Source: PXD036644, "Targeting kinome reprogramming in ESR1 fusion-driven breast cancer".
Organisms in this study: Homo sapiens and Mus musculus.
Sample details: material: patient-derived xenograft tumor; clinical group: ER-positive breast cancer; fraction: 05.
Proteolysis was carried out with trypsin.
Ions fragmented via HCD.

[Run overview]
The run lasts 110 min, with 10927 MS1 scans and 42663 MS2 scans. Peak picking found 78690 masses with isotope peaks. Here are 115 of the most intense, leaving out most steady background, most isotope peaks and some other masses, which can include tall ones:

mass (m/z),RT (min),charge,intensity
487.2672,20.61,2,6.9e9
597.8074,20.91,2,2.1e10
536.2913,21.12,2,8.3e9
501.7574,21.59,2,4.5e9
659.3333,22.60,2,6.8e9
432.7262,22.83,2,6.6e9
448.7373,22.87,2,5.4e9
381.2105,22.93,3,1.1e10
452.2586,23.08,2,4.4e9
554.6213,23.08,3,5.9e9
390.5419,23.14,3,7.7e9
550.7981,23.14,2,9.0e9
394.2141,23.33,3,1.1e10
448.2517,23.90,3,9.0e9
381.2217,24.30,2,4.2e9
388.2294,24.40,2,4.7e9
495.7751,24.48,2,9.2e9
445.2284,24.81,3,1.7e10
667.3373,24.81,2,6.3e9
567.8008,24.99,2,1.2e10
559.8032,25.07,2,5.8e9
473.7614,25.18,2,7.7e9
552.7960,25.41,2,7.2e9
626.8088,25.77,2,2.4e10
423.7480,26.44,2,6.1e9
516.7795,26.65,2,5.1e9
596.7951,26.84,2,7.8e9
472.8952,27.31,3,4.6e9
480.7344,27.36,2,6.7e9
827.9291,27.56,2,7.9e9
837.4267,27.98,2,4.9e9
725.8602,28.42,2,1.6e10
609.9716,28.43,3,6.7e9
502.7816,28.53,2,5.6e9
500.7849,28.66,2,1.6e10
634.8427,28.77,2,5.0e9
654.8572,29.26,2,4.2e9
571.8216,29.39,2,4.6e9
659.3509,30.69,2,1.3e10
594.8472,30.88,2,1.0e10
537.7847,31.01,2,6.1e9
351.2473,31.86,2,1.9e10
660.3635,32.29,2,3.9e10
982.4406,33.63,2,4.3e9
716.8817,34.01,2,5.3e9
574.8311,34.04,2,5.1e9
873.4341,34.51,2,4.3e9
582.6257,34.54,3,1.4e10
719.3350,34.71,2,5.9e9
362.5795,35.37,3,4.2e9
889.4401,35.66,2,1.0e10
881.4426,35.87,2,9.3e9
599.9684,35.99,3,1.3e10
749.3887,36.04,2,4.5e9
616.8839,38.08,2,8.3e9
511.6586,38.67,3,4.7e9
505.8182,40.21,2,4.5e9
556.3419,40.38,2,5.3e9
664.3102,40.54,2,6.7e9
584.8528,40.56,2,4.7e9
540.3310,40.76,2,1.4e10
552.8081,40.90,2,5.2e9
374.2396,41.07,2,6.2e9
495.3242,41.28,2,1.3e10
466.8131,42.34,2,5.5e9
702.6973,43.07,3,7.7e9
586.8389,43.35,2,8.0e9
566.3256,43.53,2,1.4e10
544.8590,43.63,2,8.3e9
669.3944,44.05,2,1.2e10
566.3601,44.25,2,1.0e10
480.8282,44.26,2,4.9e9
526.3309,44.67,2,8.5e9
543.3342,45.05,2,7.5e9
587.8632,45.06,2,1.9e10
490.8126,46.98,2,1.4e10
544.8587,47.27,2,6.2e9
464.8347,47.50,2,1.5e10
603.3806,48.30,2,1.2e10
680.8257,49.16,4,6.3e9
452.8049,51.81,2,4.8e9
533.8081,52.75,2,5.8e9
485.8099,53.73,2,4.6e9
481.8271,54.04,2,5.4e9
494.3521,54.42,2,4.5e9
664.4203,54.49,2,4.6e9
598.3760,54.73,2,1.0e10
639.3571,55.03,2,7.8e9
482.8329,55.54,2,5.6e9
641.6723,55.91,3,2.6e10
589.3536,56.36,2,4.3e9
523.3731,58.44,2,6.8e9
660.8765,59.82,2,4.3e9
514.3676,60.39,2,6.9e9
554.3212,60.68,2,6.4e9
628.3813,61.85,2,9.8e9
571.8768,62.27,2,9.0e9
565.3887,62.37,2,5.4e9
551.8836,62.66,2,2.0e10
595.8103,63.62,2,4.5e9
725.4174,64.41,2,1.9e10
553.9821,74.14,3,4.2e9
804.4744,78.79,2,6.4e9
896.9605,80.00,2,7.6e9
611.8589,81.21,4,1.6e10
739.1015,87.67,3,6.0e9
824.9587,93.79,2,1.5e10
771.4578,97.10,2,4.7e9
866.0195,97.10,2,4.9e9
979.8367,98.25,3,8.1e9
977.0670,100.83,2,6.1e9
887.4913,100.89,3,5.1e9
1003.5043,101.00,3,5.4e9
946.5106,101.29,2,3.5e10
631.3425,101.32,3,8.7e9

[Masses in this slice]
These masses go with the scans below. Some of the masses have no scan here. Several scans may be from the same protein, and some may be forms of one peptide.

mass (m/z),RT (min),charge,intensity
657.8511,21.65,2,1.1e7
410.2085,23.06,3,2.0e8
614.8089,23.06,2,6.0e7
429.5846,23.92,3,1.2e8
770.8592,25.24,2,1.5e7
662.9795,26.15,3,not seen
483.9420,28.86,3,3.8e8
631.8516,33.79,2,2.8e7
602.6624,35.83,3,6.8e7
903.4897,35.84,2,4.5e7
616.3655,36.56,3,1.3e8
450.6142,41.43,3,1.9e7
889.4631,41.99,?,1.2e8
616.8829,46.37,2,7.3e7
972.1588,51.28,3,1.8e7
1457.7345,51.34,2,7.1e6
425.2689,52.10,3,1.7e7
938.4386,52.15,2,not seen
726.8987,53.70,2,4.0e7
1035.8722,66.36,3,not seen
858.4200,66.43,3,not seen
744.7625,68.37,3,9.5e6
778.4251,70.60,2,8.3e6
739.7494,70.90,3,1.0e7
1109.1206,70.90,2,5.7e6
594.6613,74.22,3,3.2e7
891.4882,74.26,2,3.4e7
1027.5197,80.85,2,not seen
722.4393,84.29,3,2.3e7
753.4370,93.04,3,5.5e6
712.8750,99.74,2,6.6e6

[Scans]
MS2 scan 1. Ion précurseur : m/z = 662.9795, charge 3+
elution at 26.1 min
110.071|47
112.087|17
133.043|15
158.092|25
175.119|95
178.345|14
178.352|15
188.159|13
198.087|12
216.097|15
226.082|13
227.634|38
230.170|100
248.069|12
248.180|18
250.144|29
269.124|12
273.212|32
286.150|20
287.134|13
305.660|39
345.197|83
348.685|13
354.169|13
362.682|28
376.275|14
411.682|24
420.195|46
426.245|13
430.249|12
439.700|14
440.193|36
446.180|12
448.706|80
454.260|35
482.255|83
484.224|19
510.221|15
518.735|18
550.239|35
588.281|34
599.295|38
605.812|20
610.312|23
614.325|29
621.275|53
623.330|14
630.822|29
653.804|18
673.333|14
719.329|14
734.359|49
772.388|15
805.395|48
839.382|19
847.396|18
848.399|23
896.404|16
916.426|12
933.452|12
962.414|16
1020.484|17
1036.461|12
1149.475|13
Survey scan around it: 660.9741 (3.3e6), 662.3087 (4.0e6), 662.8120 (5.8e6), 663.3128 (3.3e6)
Peptide call: [+229.1629]-DHQNDGASQALASC[+57.0215]QR
Certainty: 99%
Source protein: Protein ERGIC-53 (LMAN1, P49257)
Marked peaks: 110.071 H immonium, 112.087 R-NH3 immonium, 133.043 C(cam) immonium, 158.092 y1-NH3+, 175.119 y1+, 198.087 int SQ-H2O, 216.097 int SQ, 230.170 tag ion, 248.069 int SC[+57.0215], 269.124 int ASQ-H2O, 286.150 y2-NH3+, 287.134 int ASQ, 305.660 b3++, 345.197 b1+, 354.169 b4-NH3++, 362.682 b4++, 411.682 b5-NH3++, 420.195 b5++, 439.700 b6-H2O++, 440.193 b6-NH3++, 446.180 y3-NH3+, 448.706 b6++, 454.260 a2+, 482.255 b2+, 484.224 b7++, 518.735 b8-H2O++, 550.239 y4+, 610.312 b3+, 621.275 y5+, 734.359 y6+, 805.395 y7+, 839.382 b5+, 896.404 b6+, 916.426 y8-NH3+, 933.452 y8+, 1020.484 y9+, 1036.461 b8-H2O+

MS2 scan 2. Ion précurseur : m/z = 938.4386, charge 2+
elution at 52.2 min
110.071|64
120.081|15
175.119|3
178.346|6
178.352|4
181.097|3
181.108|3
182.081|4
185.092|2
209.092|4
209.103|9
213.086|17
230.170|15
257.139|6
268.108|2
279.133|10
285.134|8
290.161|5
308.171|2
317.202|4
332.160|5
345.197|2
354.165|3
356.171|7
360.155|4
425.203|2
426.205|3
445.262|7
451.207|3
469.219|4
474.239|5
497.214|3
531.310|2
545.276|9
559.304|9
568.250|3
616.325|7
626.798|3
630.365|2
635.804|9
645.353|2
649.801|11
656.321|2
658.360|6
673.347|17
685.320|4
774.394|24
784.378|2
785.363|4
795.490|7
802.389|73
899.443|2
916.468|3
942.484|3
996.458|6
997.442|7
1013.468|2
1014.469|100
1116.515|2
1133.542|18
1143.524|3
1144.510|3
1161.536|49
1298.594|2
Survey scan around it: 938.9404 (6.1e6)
Peptide call: [+229.1629]-SQNGGEPDFHAVEPY
Certainty: 99%
Source protein: Signal transducer and activator of transcription 1-alpha/beta (STAT1, P42224)
Marked peaks: 110.071 H immonium, 120.081 F immonium, 181.108 int HA-CO, 182.081 y1+, 185.092 int PD-CO, 209.103 int HA, 213.086 int PD, 230.170 tag ion, 257.139 int FH-CO, 279.133 y2+, 285.134 int FH, 308.171 int HAV, 317.202 b1+, 356.171 int FHA, 360.155 int PDF, 445.262 b2+, 497.214 int PDFH, 531.310 a3+, 559.304 b3+, 568.250 int PDFHA, 616.325 b4+, 645.353 a5+, 649.801 b10++, 656.321 b5-NH3+, 673.347 b5+, 685.320 b11++, 774.394 a6+, 784.378 b6-H2O+, 785.363 b6-NH3+, 802.389 b6+, 899.443 b7+, 996.458 b8-H2O+, 997.442 b8-NH3+, 1014.469 b8+, 1133.542 a9+, 1143.524 b9-H2O+, 1144.510 b9-NH3+, 1161.536 b9+, 1298.594 b10+

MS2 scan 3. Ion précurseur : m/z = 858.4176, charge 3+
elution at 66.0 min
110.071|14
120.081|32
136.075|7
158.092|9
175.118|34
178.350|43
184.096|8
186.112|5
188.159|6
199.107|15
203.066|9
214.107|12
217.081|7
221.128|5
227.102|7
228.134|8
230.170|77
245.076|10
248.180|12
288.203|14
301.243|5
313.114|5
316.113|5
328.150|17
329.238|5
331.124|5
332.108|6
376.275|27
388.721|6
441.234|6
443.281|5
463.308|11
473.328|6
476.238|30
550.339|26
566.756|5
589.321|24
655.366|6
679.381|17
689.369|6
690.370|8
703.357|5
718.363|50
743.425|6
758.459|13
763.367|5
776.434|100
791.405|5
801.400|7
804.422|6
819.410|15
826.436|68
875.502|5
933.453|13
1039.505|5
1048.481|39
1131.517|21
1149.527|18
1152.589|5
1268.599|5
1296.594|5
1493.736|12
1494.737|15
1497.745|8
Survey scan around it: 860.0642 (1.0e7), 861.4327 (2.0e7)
Peptide call: [+229.1629]-MDIETNDTFSDEAVPESSK[+229.1629]
Certainty: 99%
Source protein: Nibrin (NBN, O60934)
Marked peaks: 120.081 F immonium, 199.107 int PE-CO, 203.066 int SD, 217.081 int DT, 227.102 int PE, 230.170 tag ion, 245.076 int DE, 313.114 int TND-H2O, 316.113 int DEA, 331.124 int TND, 332.108 int SDE, 376.275 y1+, 388.721 y5++, 463.308 y2+, 476.238 b2+, 550.339 y3+, 589.321 b3+, 679.381 y4+, 690.370 a4+, 718.363 b4+, 776.434 y5+, 801.400 b5-H2O+, 819.410 b5+, 875.502 y6+, 933.453 b6+, 1048.481 b7+, 1131.517 b8-H2O+, 1149.527 b8+, 1268.599 a9+, 1296.594 b9+

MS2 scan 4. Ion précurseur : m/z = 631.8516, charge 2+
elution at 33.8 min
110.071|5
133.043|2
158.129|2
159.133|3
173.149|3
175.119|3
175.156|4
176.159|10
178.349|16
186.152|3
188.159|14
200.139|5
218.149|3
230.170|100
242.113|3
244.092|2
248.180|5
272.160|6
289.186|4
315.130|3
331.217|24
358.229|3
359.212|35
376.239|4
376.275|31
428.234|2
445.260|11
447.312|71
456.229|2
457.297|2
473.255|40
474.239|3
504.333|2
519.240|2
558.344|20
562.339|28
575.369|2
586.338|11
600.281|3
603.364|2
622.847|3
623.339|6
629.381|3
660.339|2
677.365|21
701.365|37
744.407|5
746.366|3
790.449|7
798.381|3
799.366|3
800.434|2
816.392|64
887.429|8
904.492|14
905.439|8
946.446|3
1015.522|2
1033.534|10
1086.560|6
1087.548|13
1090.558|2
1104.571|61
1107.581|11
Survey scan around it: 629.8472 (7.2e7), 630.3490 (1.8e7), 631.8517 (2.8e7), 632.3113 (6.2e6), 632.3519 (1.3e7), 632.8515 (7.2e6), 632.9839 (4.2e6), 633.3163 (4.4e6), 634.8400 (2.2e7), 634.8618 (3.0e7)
Peptide call: not identified

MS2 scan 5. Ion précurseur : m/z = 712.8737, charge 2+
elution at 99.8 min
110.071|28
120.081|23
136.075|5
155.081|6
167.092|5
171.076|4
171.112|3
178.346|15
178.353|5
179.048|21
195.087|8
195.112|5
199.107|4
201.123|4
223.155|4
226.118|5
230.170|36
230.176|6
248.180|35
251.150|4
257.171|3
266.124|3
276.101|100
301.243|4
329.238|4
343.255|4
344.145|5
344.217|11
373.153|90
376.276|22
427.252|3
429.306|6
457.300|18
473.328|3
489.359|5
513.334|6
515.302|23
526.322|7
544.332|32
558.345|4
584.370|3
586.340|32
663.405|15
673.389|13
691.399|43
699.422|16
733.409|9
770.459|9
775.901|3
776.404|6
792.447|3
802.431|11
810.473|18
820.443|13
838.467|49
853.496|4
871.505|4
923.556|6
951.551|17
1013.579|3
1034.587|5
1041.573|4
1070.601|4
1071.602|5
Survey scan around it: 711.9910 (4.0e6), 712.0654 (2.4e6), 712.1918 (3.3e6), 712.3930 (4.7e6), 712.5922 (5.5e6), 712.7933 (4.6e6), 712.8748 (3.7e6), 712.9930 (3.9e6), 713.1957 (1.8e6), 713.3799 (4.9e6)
Peptide call: [+229.1629]-NLSFFLTPPC[+57.0215]
Certainty: 99%
Source protein: Signal transducer and activator of transcription 1-alpha/beta (STAT1, P42224)
Marked peaks: 120.081 F immonium, 171.112 int TP-CO, 179.048 y1+, 195.112 int PP, 199.107 int TP, 201.123 int LS, 230.170 tag ion, 276.101 y2+, 344.217 b1+, 373.153 y3+, 429.306 a2+, 457.300 b2+, 526.322 b3-H2O+, 544.332 b3+, 663.405 a4+, 673.389 b4-H2O+, 691.399 b4+, 810.473 a5+, 820.443 b5-H2O+, 838.467 b5+, 923.556 a6+, 951.551 b6+, 1034.587 b7-H2O+

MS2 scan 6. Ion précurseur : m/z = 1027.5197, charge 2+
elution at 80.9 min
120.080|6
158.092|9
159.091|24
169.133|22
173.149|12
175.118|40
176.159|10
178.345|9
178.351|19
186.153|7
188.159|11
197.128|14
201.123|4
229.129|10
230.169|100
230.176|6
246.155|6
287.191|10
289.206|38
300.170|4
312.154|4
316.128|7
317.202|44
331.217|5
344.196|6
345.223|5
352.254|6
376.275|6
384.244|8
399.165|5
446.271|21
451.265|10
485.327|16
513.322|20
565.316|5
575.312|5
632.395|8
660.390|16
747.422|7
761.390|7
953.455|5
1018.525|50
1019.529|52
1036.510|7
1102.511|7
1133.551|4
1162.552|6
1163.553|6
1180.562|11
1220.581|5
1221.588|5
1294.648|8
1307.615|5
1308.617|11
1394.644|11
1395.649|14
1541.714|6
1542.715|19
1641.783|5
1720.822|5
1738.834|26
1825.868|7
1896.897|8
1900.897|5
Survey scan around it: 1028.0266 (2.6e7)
Peptide call: [+229.1629]-SPVFSSSDGSLWETVAR
Certainty: 99%
Source protein: Integrator complex assembly factor BRAT1 (BRAT1, Q6PJG6)
Marked peaks: 120.080 F immonium, 158.092 y1-NH3+, 159.091 W immonium, 169.133 int PV-CO, 175.118 y1+, 197.128 int PV, 201.123 int SL, 229.129 y2-NH3+, 230.169 tag ion, 246.155 y2+, 289.206 a1+, 300.170 int LW, 316.128 int WE, 317.202 b1+, 344.196 int PVF, 345.223 y3+, 446.271 y4+, 485.327 a3+, 513.322 b3+, 575.312 y5+, 632.395 a4+, 660.390 b4+, 747.422 b5+, 761.390 y6+, 1018.525 y9+, 1019.529 y9+ M+1, 1036.510 b8+, 1133.551 y10+, 1162.552 b10-H2O+, 1163.553 b10-H2O+ M+1, 1180.562 b10+, 1220.581 y11+, 1221.588 y11+ M+1, 1307.615 y12+, 1394.644 y13+, 1395.649 y13+ M+1, 1541.714 y14+, 1720.822 y16-NH3+

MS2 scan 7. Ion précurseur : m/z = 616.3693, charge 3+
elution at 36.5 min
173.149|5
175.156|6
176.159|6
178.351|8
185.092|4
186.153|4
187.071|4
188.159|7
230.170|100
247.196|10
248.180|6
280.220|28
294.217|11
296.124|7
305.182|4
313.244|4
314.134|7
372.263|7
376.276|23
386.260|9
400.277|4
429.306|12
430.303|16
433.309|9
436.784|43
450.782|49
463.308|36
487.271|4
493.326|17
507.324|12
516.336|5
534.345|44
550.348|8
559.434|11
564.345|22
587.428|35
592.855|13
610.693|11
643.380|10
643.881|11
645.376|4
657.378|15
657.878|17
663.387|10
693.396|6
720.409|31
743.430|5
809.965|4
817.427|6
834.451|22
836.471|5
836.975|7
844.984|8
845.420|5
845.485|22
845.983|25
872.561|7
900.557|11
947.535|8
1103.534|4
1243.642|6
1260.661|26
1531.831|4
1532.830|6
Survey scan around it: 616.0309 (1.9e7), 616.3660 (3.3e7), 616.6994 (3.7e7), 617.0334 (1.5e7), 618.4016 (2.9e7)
Peptide call: [+229.1629]-K[+229.1629]PSELNGEASK[+229.1629]
Certainty: 90%
Source protein: CD44 antigen (Cd44, P15379, Mus musculus)
Marked peaks: 185.092 int PS, 187.071 int GE, 230.170 tag ion, 294.217 b1++, 296.124 int PSE-H2O, 314.134 int PSE, 376.276 y1+, 386.260 b3++, 450.782 b4++, 463.308 y2+, 507.324 b5++, 516.336 y3-H2O+, 534.345 y3+, 559.434 a1+, 564.345 b6++, 587.428 b1+, 592.855 b7++, 610.693 parent-NH3+++, 645.376 y4-H2O+, 657.378 b8++, 657.878 b8++ M+1, 663.387 y4+, 720.409 y5+, 817.427 y6-NH3+, 834.451 y6+, 872.561 a4+, 900.557 b4+, 947.535 y7+, 1243.642 y10-NH3+, 1260.661 y10+

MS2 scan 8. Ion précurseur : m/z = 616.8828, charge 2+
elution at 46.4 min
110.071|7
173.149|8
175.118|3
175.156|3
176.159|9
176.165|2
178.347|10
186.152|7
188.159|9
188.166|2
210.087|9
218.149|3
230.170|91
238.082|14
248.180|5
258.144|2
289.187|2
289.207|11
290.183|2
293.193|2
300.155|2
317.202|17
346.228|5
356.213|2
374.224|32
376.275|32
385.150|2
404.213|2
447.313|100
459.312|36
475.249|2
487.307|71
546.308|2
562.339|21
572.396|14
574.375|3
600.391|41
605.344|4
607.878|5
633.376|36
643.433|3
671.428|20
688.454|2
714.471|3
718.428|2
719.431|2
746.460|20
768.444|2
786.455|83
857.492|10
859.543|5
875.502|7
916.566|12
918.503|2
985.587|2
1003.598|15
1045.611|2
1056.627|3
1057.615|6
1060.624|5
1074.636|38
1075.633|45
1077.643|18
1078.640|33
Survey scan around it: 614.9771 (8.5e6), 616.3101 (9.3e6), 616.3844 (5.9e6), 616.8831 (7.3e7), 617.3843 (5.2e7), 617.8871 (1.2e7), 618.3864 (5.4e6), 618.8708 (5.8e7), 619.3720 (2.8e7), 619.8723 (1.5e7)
Peptide call: [+229.1629]-SGLIADAK[+229.1629]
Certainty: 99%
Source protein: Proteasome subunit alpha type-5 (PSMA5, P28066)
Marked peaks: 230.170 tag ion, 289.207 a1+, 300.155 int IAD, 317.202 b1+, 346.228 a2+, 356.213 b2-H2O+, 374.224 b2+, 376.275 y1+, 447.313 y2+, 459.312 a3+, 487.307 b3+, 562.339 y3+, 572.396 a4+, 600.391 b4+, 607.878 parent-H2O++, 633.376 y4+, 643.433 a5+, 671.428 b5+, 746.460 y5+, 768.444 b6-H2O+, 786.455 b6+, 857.492 b7+, 859.543 y6+, 916.566 y7+

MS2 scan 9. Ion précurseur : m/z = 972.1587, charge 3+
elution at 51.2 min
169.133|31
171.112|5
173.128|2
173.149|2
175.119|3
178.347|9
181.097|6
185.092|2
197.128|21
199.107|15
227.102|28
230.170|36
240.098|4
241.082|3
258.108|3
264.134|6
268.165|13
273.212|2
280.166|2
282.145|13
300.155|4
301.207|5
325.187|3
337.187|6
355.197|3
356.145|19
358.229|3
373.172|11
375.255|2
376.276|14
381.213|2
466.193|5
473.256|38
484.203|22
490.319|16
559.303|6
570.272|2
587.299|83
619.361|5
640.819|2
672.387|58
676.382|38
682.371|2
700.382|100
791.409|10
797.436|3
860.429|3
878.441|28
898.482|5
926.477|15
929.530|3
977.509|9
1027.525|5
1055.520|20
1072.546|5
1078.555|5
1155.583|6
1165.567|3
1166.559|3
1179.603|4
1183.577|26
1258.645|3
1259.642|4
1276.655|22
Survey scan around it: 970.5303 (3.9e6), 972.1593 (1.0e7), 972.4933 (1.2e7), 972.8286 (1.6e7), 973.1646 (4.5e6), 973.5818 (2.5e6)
Peptide call: [+229.1629]-AGDNIPEEQPVASTPTTVSDGENK[+229.1629]
Certainty: 99%
Source protein: Thioredoxin-related transmembrane protein 2 (TMX2, Q9Y320)
Marked peaks: 169.133 int PV-CO, 171.112 int VA, 181.097 int TP-H2O, 197.128 int PV, 199.107 int TP, 227.102 int PE, 230.170 tag ion, 240.098 int EQ-H2O, 258.108 int EQ, 268.165 int PVA, 273.212 a1+, 282.145 int TPT-H2O, 300.155 int TPT, 301.207 b1+, 325.187 int NIP, 355.197 int PVAS, 356.145 int PEE, 358.229 b2+, 376.276 y1+, 473.256 b3+, 484.203 int PEEQ, 490.319 y2+, 559.303 a4+, 570.272 b4-NH3+, 587.299 b4+, 619.361 y3+, 672.387 a5+, 676.382 y4+, 682.371 b5-H2O+, 700.382 b5+, 791.409 y5+, 797.436 b6+, 860.429 y6-H2O+, 878.441 y6+, 898.482 a7+, 926.477 b7+, 977.509 y7+, 1027.525 a8+, 1055.520 b8+, 1078.555 y8+, 1155.583 y20-H2O++, 1165.567 b9-H2O+, 1166.559 b9-NH3+, 1179.603 y9+, 1183.577 b9+, 1258.645 y10-H2O+, 1259.642 y10-NH3+, 1276.655 y10+

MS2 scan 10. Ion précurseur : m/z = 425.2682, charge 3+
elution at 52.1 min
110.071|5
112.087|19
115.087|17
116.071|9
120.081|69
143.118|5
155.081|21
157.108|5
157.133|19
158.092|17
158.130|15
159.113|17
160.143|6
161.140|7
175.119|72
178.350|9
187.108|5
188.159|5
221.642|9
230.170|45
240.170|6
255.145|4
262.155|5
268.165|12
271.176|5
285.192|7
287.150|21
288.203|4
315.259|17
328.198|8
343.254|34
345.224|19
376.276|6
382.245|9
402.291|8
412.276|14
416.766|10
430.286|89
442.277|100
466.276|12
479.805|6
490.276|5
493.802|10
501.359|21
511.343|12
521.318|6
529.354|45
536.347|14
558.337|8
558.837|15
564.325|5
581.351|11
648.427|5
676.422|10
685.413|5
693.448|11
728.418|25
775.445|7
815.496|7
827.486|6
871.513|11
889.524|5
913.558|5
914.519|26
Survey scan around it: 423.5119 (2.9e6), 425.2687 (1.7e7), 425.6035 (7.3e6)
Peptide call: [+229.1629]-ISVFRPGLR
Certainty: 99%
Source protein: Single-stranded DNA-binding protein, mitochondrial (SSBP1, Q04837)
Marked peaks: 112.087 R-NH3 immonium, 120.081 F immonium, 155.081 int PG, 157.108 y1-H2O+, 158.092 y1-NH3+, 159.113 int SV-CO, 175.119 y1+, 187.108 int SV, 221.642 y4++, 230.170 tag ion, 268.165 int PGL, 271.176 y2-NH3+, 288.203 y2+, 315.259 a1+, 328.198 y3-NH3+, 343.254 b1+, 345.224 y3+, 402.291 a2+, 412.276 b2-H2O+, 416.766 b5++, 430.286 b2+, 442.277 y4+, 466.276 y8++, 490.276 int SVFR, 493.802 b7++, 501.359 a3+, 511.343 b3-H2O+, 529.354 b3+, 581.351 y5-NH3+, 648.427 a4+, 676.422 b4+, 728.418 y6-NH3+, 815.496 b5-NH3+, 827.486 y7-NH3+, 914.519 y8-NH3+

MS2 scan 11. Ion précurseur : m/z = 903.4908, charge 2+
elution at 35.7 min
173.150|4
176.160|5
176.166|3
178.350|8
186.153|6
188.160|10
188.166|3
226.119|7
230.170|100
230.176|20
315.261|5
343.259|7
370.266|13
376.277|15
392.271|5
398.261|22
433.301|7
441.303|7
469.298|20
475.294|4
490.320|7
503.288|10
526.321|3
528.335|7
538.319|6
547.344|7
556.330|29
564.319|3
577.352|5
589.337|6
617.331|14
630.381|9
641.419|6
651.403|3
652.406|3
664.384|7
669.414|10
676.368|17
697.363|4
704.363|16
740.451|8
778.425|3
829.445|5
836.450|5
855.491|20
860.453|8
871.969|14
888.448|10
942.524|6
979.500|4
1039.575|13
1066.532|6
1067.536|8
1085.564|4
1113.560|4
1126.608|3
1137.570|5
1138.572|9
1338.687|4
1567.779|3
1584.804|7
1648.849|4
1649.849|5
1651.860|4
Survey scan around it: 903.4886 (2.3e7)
Peptide call: [+229.1629]-PAASIASGGSNSSNK[+229.1629]
Certainty: 99%
Source protein: SWI/SNF-related matrix-associated actin-dependent regulator of chromatin subfamily A member 5 (SMARCA5, O60264)
Marked peaks: 230.170 tag ion, 370.266 a2+, 376.277 y1+, 398.261 b2+, 441.303 a3+, 469.298 b3+, 490.320 y2+, 528.335 a4+, 538.319 b4-H2O+, 556.330 b4+, 577.352 y3+, 641.419 a5+, 651.403 b5-H2O+, 664.384 y4+, 669.414 b5+, 740.451 b6+, 778.425 y5+, 979.500 y8+, 1066.532 y9+, 1067.536 y9+ M+1, 1137.570 y10+

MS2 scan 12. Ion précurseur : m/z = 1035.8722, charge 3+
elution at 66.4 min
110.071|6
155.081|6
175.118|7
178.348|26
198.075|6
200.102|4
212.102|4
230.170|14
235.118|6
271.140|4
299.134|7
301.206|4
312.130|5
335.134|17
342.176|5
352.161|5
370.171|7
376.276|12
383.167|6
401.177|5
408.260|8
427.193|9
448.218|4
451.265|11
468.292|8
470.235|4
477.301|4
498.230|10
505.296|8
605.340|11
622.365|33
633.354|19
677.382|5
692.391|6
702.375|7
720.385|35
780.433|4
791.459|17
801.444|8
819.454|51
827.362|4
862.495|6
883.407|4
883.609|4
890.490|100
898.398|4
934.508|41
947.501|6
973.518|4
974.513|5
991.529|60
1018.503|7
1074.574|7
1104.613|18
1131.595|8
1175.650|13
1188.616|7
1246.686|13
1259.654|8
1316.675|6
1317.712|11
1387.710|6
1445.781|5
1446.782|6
Peptide call: [+229.1629]-AGFQSVAPSGGAGASGGAGAAAALGPGGTPGPPVR as its M+1 isotope
Certainty: 99%
Source protein: SWI/SNF-related matrix-associated actin-dependent regulator of chromatin subfamily D member 1 (SMARCD1, Q96GM5)
Marked peaks: 155.081 int GP, 175.118 y1+, 200.102 int AGA, 212.102 int GPG, 230.170 tag ion, 271.140 int AGAA, 299.134 int PSGG, 301.206 b1+, 370.171 int PSGGA, 427.193 int PSGGAG, 451.265 y4-NH3+, 468.292 y4+, 477.301 a3+, 505.296 b3+, 605.340 y6-NH3+, 622.365 y6+, 633.354 b4+, 692.391 a5+, 702.375 b5-H2O+, 720.385 b5+, 780.433 y8+, 791.459 a6+, 801.444 b6-H2O+, 819.454 b6+, 862.495 a7+, 890.490 b7+, 934.508 y10+, 973.518 y11-H2O+, 974.513 y11-H2O+ M+1, 991.529 y11+, 1074.574 b9+, 1104.613 y12+, 1131.595 b10+, 1175.650 y13+, 1188.616 b11+, 1246.686 y14+, 1259.654 b12+, 1316.675 b13+, 1317.712 y15+, 1387.710 b14+, 1445.781 y17+, 1446.782 y17+ M+1

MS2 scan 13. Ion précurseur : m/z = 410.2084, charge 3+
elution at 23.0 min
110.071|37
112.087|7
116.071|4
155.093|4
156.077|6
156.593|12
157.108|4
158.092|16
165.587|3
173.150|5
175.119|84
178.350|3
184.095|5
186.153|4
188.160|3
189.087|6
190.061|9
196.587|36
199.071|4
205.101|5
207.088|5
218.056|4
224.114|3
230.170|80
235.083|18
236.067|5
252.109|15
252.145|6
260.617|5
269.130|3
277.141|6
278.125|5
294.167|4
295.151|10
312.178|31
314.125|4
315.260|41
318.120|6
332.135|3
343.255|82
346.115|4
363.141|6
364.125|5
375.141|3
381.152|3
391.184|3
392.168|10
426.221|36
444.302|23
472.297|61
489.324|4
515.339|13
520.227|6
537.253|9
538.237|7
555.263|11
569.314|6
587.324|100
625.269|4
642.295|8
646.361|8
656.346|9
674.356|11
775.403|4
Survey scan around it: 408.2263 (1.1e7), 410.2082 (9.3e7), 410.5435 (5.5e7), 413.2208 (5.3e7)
Peptide call: [+229.1629]-LEDSENHR
Certainty: 99%
Source protein: Rho guanine nucleotide exchange factor 7 (ARHGEF7, Q14155)
Marked peaks: 110.071 H immonium, 112.087 R-NH3 immonium, 156.593 y2++, 157.108 y1-H2O+, 158.092 y1-NH3+, 175.119 y1+, 205.101 y3-NH3++, 224.114 int NH-CO, 230.170 tag ion, 252.109 int NH, 269.130 y4-H2O++, 294.167 y2-H2O+, 295.151 y2-NH3+, 312.178 y2+, 315.260 a1+, 343.255 b1+, 363.141 int ENH-H2O, 381.152 int ENH, 426.221 y3+, 444.302 a2+, 472.297 b2+, 537.253 y4-H2O+, 538.237 y4-NH3+, 555.263 y4+, 569.314 b3-H2O+, 587.324 b3+, 625.269 y5-NH3+, 642.295 y5+, 646.361 a4+, 656.346 b4-H2O+, 674.356 b4+

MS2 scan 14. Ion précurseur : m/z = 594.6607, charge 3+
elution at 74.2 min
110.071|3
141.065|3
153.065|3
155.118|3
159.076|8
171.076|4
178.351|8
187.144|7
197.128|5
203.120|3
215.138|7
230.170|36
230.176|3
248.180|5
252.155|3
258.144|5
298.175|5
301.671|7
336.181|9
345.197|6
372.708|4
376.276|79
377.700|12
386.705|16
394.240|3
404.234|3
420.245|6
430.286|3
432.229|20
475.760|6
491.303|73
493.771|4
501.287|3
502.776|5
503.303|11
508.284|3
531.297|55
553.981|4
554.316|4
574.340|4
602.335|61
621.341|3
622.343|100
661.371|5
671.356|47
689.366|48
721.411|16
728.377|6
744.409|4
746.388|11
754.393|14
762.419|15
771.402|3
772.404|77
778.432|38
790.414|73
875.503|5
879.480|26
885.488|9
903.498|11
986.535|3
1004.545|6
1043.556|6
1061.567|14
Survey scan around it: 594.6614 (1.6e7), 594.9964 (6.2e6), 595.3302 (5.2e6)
Peptide call: [+229.1629]-DSVASTITGVMDK[+229.1629]
Certainty: 99%
Source protein: Perilipin-2 (PLIN2, Q99541)
Marked peaks: 141.065 int AS-H2O, 159.076 int AS, 187.144 int TI-CO, 197.128 int TI-H2O, 215.138 int TI, 230.170 tag ion, 258.144 int SVA, 345.197 b1+, 376.276 y1+, 404.234 a2+, 432.229 b2+, 491.303 y2+, 503.303 a3+, 531.297 b3+, 574.340 a4+, 602.335 b4+, 622.343 y3+, 661.371 a5+, 671.356 b5-H2O+, 689.366 b5+, 721.411 y4+, 762.419 a6+, 772.404 b6-H2O+, 778.432 y5+, 790.414 b6+, 875.503 a7+, 879.480 y6+, 885.488 b7-H2O+, 903.498 b7+, 986.535 b8-H2O+, 1004.545 b8+, 1043.556 b9-H2O+, 1061.567 b9+

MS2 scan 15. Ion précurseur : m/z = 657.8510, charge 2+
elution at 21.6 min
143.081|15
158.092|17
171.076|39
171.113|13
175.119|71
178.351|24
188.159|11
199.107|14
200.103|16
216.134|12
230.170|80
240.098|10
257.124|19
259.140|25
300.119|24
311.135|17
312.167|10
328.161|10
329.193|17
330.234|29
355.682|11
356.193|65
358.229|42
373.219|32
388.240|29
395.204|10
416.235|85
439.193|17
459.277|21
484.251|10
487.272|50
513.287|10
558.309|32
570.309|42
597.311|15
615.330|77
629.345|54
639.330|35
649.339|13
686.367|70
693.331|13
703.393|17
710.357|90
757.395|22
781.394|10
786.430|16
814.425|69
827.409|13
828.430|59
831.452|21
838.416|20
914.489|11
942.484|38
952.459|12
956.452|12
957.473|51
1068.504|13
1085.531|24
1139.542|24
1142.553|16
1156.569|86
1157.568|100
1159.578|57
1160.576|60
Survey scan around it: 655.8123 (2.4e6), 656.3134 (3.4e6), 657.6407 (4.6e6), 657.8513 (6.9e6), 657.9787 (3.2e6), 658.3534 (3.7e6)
Peptide call: [+229.1629]-QEAGAQQPTR
Certainty: 99%
Source protein: Sp140 nuclear body protein (Sp140, Q6NSQ5, Mus musculus)
Marked peaks: 158.092 y1-NH3+, 171.113 int PT-CO, 175.119 y1+, 199.107 int PT, 200.103 int AQ, 230.170 tag ion, 257.124 int QQ, 259.140 y2-NH3+, 328.161 int AQQ, 330.234 a1+, 356.193 y3-NH3+, 358.229 b1+, 373.219 y3+, 459.277 a2+, 484.251 y4-NH3+, 487.272 b2+, 558.309 b3+, 615.330 b4+, 649.339 parent-NH3++, 686.367 b5+, 757.395 y7+, 786.430 a6+, 814.425 b6+, 828.430 y8+, 914.489 a7+, 942.484 b7+, 957.473 y9+

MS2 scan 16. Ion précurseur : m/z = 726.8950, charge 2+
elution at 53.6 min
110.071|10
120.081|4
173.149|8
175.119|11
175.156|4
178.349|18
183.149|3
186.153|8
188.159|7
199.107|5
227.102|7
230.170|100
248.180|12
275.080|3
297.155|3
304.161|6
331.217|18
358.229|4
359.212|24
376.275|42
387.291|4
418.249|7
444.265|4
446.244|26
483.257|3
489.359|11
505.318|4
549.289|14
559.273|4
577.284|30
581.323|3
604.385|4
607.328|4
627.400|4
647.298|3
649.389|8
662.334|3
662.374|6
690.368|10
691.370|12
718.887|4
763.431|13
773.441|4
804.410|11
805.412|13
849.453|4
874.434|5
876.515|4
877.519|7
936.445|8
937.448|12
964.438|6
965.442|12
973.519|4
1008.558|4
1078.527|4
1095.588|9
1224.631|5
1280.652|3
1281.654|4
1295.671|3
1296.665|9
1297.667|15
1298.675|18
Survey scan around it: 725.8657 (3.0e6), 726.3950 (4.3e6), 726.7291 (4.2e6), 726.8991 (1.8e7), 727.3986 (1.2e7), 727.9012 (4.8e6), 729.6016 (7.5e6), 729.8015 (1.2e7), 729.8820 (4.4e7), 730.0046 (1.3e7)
Peptide call: [+229.1629]-ESMINC[+57.0215]IK[+229.1629]
Certainty: 90%
Source protein: FSD1-like protein (FSD1L, Q9BXM9)
Marked peaks: 230.170 tag ion, 331.217 a1+, 359.212 b1+, 376.275 y1+, 418.249 a2+, 446.244 b2+, 489.359 y2+, 549.289 a3+, 559.273 b3-H2O+, 577.284 b3+, 649.389 y3+, 662.374 a4+, 690.368 b4+, 763.431 y4+, 804.410 b5+, 876.515 y5+, 936.445 a6+, 964.438 b6+

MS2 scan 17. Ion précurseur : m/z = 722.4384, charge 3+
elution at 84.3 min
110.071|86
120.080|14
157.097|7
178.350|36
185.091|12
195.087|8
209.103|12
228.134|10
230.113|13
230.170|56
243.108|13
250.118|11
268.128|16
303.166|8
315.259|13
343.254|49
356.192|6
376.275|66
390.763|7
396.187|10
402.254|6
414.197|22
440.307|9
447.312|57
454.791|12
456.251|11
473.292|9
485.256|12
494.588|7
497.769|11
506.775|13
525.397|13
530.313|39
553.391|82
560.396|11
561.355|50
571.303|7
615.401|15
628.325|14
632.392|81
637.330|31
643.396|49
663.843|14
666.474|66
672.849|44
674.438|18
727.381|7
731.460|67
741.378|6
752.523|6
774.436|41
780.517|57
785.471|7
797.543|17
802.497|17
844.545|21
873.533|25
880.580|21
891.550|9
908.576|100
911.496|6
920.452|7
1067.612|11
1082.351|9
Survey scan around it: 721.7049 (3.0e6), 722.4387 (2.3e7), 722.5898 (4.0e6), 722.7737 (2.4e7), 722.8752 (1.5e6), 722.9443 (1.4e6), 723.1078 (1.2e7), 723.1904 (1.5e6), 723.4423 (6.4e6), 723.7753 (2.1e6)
Peptide call: [+229.1629]-LPILNQPSTQIVANAK[+229.1629]
Certainty: 99%
Source protein: Perilipin-2 (PLIN2, Q99541)
Marked peaks: 157.097 int PS-CO, 185.091 int PS, 228.134 int LN, 230.113 int TQ, 230.170 tag ion, 243.108 int NQ, 315.259 a1+, 343.254 b1+, 356.192 int LNQ, 376.275 y1+, 414.197 int QPST, 440.307 b2+, 447.312 y2+, 525.397 a3+, 553.391 b3+, 561.355 y3+, 632.392 y4+, 666.474 b4+, 731.460 y5+, 752.523 a5+, 780.517 b5+, 844.545 y6+, 880.580 a6+, 891.550 b6-NH3+, 908.576 b6+

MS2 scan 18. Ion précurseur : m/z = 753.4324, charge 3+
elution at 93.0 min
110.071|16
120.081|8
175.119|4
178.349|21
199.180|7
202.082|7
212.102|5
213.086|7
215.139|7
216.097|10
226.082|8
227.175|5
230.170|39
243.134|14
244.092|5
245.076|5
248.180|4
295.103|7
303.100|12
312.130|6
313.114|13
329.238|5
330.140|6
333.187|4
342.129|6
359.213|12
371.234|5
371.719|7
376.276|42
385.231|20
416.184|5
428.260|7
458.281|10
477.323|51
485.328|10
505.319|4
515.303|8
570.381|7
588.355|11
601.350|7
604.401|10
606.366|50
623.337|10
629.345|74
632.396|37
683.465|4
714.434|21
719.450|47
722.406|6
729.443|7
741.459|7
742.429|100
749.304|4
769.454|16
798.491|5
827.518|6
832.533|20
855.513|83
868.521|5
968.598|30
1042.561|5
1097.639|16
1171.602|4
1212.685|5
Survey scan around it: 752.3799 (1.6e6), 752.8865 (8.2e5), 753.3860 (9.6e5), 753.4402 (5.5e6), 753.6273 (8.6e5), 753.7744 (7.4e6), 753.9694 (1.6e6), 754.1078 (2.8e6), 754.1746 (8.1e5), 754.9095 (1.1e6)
Peptide call: [+229.1629]-EVGNLLLENSQLLETK[+229.1629]
Certainty: 90%
Source protein: C-Jun-amino-terminal kinase-interacting protein 3 (MAPK8IP3, Q9UPT6)
Marked peaks: 199.180 int LL-CO, 202.082 int NS, 215.139 int LE-CO, 216.097 int SQ, 226.082 int EN-H2O, 227.175 int LL, 230.170 tag ion, 243.134 int LE, 244.092 int EN, 312.130 int NSQ-H2O, 330.140 int NSQ, 359.213 b1+, 376.276 y1+, 458.281 b2+, 477.323 y2+, 515.303 b3+, 588.355 y3-H2O+, 601.350 a4+, 606.366 y3+, 629.345 b4+, 714.434 a5+, 719.450 y4+, 742.429 b5+, 827.518 a6+, 832.533 y5+, 855.513 b6+, 968.598 b7+, 1097.639 b8+

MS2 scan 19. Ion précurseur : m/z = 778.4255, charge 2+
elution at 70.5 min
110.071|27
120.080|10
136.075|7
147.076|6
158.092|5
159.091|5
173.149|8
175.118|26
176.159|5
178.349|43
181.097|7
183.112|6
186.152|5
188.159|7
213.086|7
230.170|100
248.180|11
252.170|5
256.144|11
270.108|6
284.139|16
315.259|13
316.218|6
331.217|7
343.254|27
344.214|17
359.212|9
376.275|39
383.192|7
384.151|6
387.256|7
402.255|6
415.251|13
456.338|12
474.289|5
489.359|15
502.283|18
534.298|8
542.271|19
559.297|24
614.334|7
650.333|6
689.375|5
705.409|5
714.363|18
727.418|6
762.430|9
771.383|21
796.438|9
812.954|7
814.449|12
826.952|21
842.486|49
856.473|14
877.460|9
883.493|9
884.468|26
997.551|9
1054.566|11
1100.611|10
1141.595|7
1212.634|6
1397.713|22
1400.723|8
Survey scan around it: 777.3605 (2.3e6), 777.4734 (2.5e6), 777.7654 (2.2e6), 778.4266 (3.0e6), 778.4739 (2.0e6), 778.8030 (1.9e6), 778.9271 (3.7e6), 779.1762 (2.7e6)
Peptide call: [+229.1629]-NASPDGLIPWTR
Certainty: 99%
Source protein: Signal transducer and activator of transcription 1-alpha/beta (STAT1, P42224)
Marked peaks: 158.092 y1-NH3+, 159.091 W immonium, 175.118 y1+, 230.170 tag ion, 270.108 int PDG, 316.218 a1+, 344.214 b1+, 383.192 int PDGL, 387.256 a2+, 415.251 b2+, 474.289 a3+, 502.283 b3+, 542.271 y4-NH3+, 559.297 y4+, 714.363 b5+, 771.383 b6+, 842.486 y7+, 856.473 a7+, 884.468 b7+, 997.551 b8+, 1054.566 y9+, 1141.595 y10+, 1212.634 y11+

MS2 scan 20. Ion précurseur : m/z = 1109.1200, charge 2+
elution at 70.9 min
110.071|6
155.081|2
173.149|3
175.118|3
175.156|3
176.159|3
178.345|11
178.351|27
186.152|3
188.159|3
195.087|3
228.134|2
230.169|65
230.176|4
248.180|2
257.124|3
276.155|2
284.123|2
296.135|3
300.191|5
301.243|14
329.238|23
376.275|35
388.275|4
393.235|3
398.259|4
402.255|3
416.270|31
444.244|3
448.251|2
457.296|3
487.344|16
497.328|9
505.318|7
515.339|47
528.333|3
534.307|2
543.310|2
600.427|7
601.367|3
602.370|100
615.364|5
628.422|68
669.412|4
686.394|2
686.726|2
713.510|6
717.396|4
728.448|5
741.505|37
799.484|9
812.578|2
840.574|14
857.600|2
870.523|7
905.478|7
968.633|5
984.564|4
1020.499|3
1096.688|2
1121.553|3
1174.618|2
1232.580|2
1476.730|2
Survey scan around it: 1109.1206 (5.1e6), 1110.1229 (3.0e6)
Peptide call: [+229.1629]-VSVLIVQQTDTSDPEK[+229.1629]
Certainty: 99%
Source protein: Ran GTPase-activating protein 1 (Rangap1, P46061, Mus musculus)
Marked peaks: 228.134 int VQ, 230.169 tag ion, 257.124 int QQ, 300.191 int SVL, 301.243 a1+, 329.238 b1+, 376.275 y1+, 388.275 a2+, 398.259 b2-H2O+, 416.270 b2+, 487.344 a3+, 497.328 b3-H2O+, 505.318 y2+, 515.339 b3+, 600.427 a4+, 602.370 y3+, 628.422 b4+, 713.510 a5+, 717.396 y4+, 741.505 b5+, 812.578 a6+, 840.574 b6+, 905.478 y6+, 968.633 b7+, 1020.499 y7+, 1096.688 b8+, 1121.553 y8+, 1232.580 y9-NH3+, 1476.730 y11+

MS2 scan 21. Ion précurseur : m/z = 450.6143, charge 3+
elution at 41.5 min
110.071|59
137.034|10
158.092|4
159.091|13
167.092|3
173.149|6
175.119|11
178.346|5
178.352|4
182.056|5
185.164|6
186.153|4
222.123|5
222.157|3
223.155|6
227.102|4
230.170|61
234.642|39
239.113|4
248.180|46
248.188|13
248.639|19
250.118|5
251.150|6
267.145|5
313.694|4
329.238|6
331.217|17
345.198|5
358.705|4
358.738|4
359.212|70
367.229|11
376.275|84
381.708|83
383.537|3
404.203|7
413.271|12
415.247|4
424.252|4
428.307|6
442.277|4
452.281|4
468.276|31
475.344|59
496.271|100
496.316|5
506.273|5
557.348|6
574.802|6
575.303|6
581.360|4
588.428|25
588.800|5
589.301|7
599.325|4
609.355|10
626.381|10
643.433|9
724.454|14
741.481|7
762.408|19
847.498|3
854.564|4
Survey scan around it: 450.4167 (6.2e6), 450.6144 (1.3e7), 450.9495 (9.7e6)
Peptide call: [+229.1629]-EHLH[+15.9949]IVK[+229.1629]
Certainty: 90%
Source protein: Protein ERGIC-53 (LMAN1, P49257)
Marked peaks: 110.071 H immonium, 223.155 int HL-CO, 230.170 tag ion, 248.639 b2++, 251.150 int HL, 267.145 int LH[+15.9949], 331.217 a1+, 359.212 b1+, 376.275 y1+, 381.708 b4++, 404.203 int HLH[+15.9949], 468.276 a2+, 475.344 y2+, 496.271 b2+, 496.316 y6++, 581.360 a3+, 588.428 y3+, 609.355 b3+, 724.454 y4-NH3+, 741.481 y4+, 762.408 b4+, 854.564 y5+

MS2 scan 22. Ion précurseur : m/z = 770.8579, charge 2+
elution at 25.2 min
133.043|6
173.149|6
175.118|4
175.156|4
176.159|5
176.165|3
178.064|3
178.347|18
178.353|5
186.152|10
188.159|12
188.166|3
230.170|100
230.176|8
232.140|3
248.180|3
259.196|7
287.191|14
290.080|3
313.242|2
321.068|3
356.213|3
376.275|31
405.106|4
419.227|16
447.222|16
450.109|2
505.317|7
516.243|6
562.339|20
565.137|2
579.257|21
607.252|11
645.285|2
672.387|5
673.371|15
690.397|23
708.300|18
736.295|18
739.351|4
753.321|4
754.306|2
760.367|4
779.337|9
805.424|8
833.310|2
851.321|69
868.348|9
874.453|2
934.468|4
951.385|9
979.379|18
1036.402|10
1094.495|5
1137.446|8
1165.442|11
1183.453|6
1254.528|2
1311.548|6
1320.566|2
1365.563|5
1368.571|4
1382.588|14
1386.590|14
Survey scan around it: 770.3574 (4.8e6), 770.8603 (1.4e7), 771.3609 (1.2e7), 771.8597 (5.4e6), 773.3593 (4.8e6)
Peptide call: [+229.1629]-GC[+57.0215]C[+57.0215]EDQGEK[+229.1629]
Certainty: 99%
Source protein: Non-receptor tyrosine-protein kinase TYK2 (TYK2, P29597)
Marked peaks: 133.043 C(cam) immonium, 230.170 tag ion, 259.196 a1+, 287.191 b1+, 290.080 int C[+57.0215]E, 321.068 int C[+57.0215]C[+57.0215], 376.275 y1+, 405.106 int C[+57.0215]ED, 419.227 a2+, 447.222 b2+, 450.109 int C[+57.0215]C[+57.0215]E, 505.317 y2+, 562.339 y3+, 565.137 int C[+57.0215]C[+57.0215]ED, 579.257 a3+, 607.252 b3+, 672.387 y4-H2O+, 673.371 y4-NH3+, 690.397 y4+, 708.300 a4+, 736.295 b4+, 805.424 y5+, 833.310 b5-H2O+, 851.321 b5+, 934.468 y6+, 951.385 a6+, 979.379 b6+, 1036.402 b7+, 1094.495 y7+, 1137.446 a8+, 1165.442 b8+, 1254.528 y8+

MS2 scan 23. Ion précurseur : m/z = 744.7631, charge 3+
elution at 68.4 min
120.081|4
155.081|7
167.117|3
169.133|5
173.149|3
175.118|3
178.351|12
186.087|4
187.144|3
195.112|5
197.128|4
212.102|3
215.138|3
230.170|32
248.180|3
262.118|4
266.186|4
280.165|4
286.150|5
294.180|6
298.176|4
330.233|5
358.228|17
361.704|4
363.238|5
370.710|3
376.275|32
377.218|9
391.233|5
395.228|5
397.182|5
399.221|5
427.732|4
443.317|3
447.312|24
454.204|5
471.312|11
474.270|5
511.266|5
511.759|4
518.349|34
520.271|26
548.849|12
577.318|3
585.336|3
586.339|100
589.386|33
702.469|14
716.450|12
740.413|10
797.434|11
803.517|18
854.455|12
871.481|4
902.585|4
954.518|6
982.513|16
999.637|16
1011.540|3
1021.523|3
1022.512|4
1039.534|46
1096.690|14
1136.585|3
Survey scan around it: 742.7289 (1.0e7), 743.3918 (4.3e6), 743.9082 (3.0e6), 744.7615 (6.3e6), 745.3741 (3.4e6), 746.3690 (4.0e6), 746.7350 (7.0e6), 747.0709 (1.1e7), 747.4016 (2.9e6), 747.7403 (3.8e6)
Peptide call: [+229.1629]-QLDPGGGQGPPPVTLAAAK[+229.1629]
Certainty: 99%
Source protein: Integrin alpha-3 (ITGA3, P26006)
Marked peaks: 155.081 int PG, 167.117 int PP-CO, 169.133 int PV-CO, 186.087 int GQ, 187.144 int TL-CO, 195.112 int PP, 197.128 int PV, 212.102 int PGG, 215.138 int TL, 230.170 tag ion, 280.165 int PVT-H2O, 294.180 int PPV, 298.176 int PVT, 330.233 a1+, 358.228 b1+, 376.275 y1+, 391.233 int PPPV, 395.228 int PPVT, 397.182 int PGGGQ, 443.317 a2+, 447.312 y2+, 454.204 int PGGGQG, 471.312 b2+, 518.349 y3+, 548.849 y9++, 586.339 b3+, 589.386 y4+, 702.469 y5+, 740.413 b5+, 797.434 b6+, 803.517 y6+, 854.455 b7+, 902.585 y7+, 954.518 a8+, 982.513 b8+, 999.637 y8+, 1011.540 a9+, 1021.523 b9-H2O+, 1022.512 b9-NH3+, 1039.534 b9+, 1096.690 y9+, 1136.585 b10+

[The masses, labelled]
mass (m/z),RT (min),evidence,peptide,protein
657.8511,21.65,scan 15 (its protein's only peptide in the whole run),[+229.1629]-QEAGAQQPTR,Sp140 (rests on one peptide)
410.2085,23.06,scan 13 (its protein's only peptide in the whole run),[+229.1629]-LEDSENHR,ARHGEF7 (rests on one peptide)
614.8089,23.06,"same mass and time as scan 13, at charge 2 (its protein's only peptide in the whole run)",[+229.1629]-LEDSENHR,ARHGEF7 (rests on one peptide)
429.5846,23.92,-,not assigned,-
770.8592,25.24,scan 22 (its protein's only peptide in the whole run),[+229.1629]-GC[+57.0215]C[+57.0215]EDQGEK[+229.1629],TYK2 (rests on one peptide)
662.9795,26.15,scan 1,[+229.1629]-DHQNDGASQALASC[+57.0215]QR,LMAN1
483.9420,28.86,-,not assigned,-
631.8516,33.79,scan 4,not assigned,-
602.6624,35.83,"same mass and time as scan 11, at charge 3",[+229.1629]-PAASIASGGSNSSNK[+229.1629],SMARCA5
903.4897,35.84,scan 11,[+229.1629]-PAASIASGGSNSSNK[+229.1629],SMARCA5
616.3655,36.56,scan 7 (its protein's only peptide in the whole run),[+229.1629]-K[+229.1629]PSELNGEASK[+229.1629],Cd44 (rests on one peptide)
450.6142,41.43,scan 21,[+229.1629]-EHLH[+15.9949]IVK[+229.1629],LMAN1
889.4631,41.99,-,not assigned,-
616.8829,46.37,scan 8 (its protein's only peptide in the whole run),[+229.1629]-SGLIADAK[+229.1629],PSMA5 (rests on one peptide)
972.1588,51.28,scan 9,[+229.1629]-AGDNIPEEQPVASTPTTVSDGENK[+229.1629],TMX2
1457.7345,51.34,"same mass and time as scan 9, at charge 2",[+229.1629]-AGDNIPEEQPVASTPTTVSDGENK[+229.1629],TMX2
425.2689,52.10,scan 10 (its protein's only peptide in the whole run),[+229.1629]-ISVFRPGLR,SSBP1 (rests on one peptide)
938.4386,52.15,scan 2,[+229.1629]-SQNGGEPDFHAVEPY,STAT1
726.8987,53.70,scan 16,[+229.1629]-ESMINC[+57.0215]IK[+229.1629],FSD1L
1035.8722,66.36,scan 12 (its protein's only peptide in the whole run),[+229.1629]-AGFQSVAPSGGAGASGGAGAAAALGPGGTPGPPVR as its M+1 isotope,SMARCD1 (rests on one peptide)
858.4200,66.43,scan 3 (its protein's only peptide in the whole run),[+229.1629]-MDIETNDTFSDEAVPESSK[+229.1629],NBN (rests on one peptide)
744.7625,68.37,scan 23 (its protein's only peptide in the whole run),[+229.1629]-QLDPGGGQGPPPVTLAAAK[+229.1629],ITGA3 (rests on one peptide)
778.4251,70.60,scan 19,[+229.1629]-NASPDGLIPWTR,STAT1
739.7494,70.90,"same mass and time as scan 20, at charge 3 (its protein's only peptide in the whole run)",[+229.1629]-VSVLIVQQTDTSDPEK[+229.1629],Rangap1 (rests on one peptide)
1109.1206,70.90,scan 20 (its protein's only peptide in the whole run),[+229.1629]-VSVLIVQQTDTSDPEK[+229.1629],Rangap1 (rests on one peptide)
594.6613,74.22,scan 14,[+229.1629]-DSVASTITGVMDK[+229.1629],PLIN2
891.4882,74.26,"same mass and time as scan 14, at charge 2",[+229.1629]-DSVASTITGVMDK[+229.1629],PLIN2
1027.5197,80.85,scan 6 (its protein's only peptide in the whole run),[+229.1629]-SPVFSSSDGSLWETVAR,BRAT1 (rests on one peptide)
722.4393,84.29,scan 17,[+229.1629]-LPILNQPSTQIVANAK[+229.1629],PLIN2
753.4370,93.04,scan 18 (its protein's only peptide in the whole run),[+229.1629]-EVGNLLLENSQLLETK[+229.1629],MAPK8IP3 (rests on one peptide)
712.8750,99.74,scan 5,[+229.1629]-NLSFFLTPPC[+57.0215],STAT1

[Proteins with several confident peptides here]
- Scans 1 and 21: 2 peptides of Protein ERGIC-53 (LMAN1, P49257). These scans cover residues 177-192 and 441-447 of its 510 residues.
- Scans 2, 5 and 19: 3 peptides of Signal transducer and activator of transcription 1-alpha/beta (STAT1, P42224). These scans cover residues 483-492, 530-541 and 620-634 of its 750 residues.
- Scans 14 and 17: 2 peptides of Perilipin-2 (PLIN2, Q99541). These scans cover residues 94-109 and 128-140 of its 437 residues.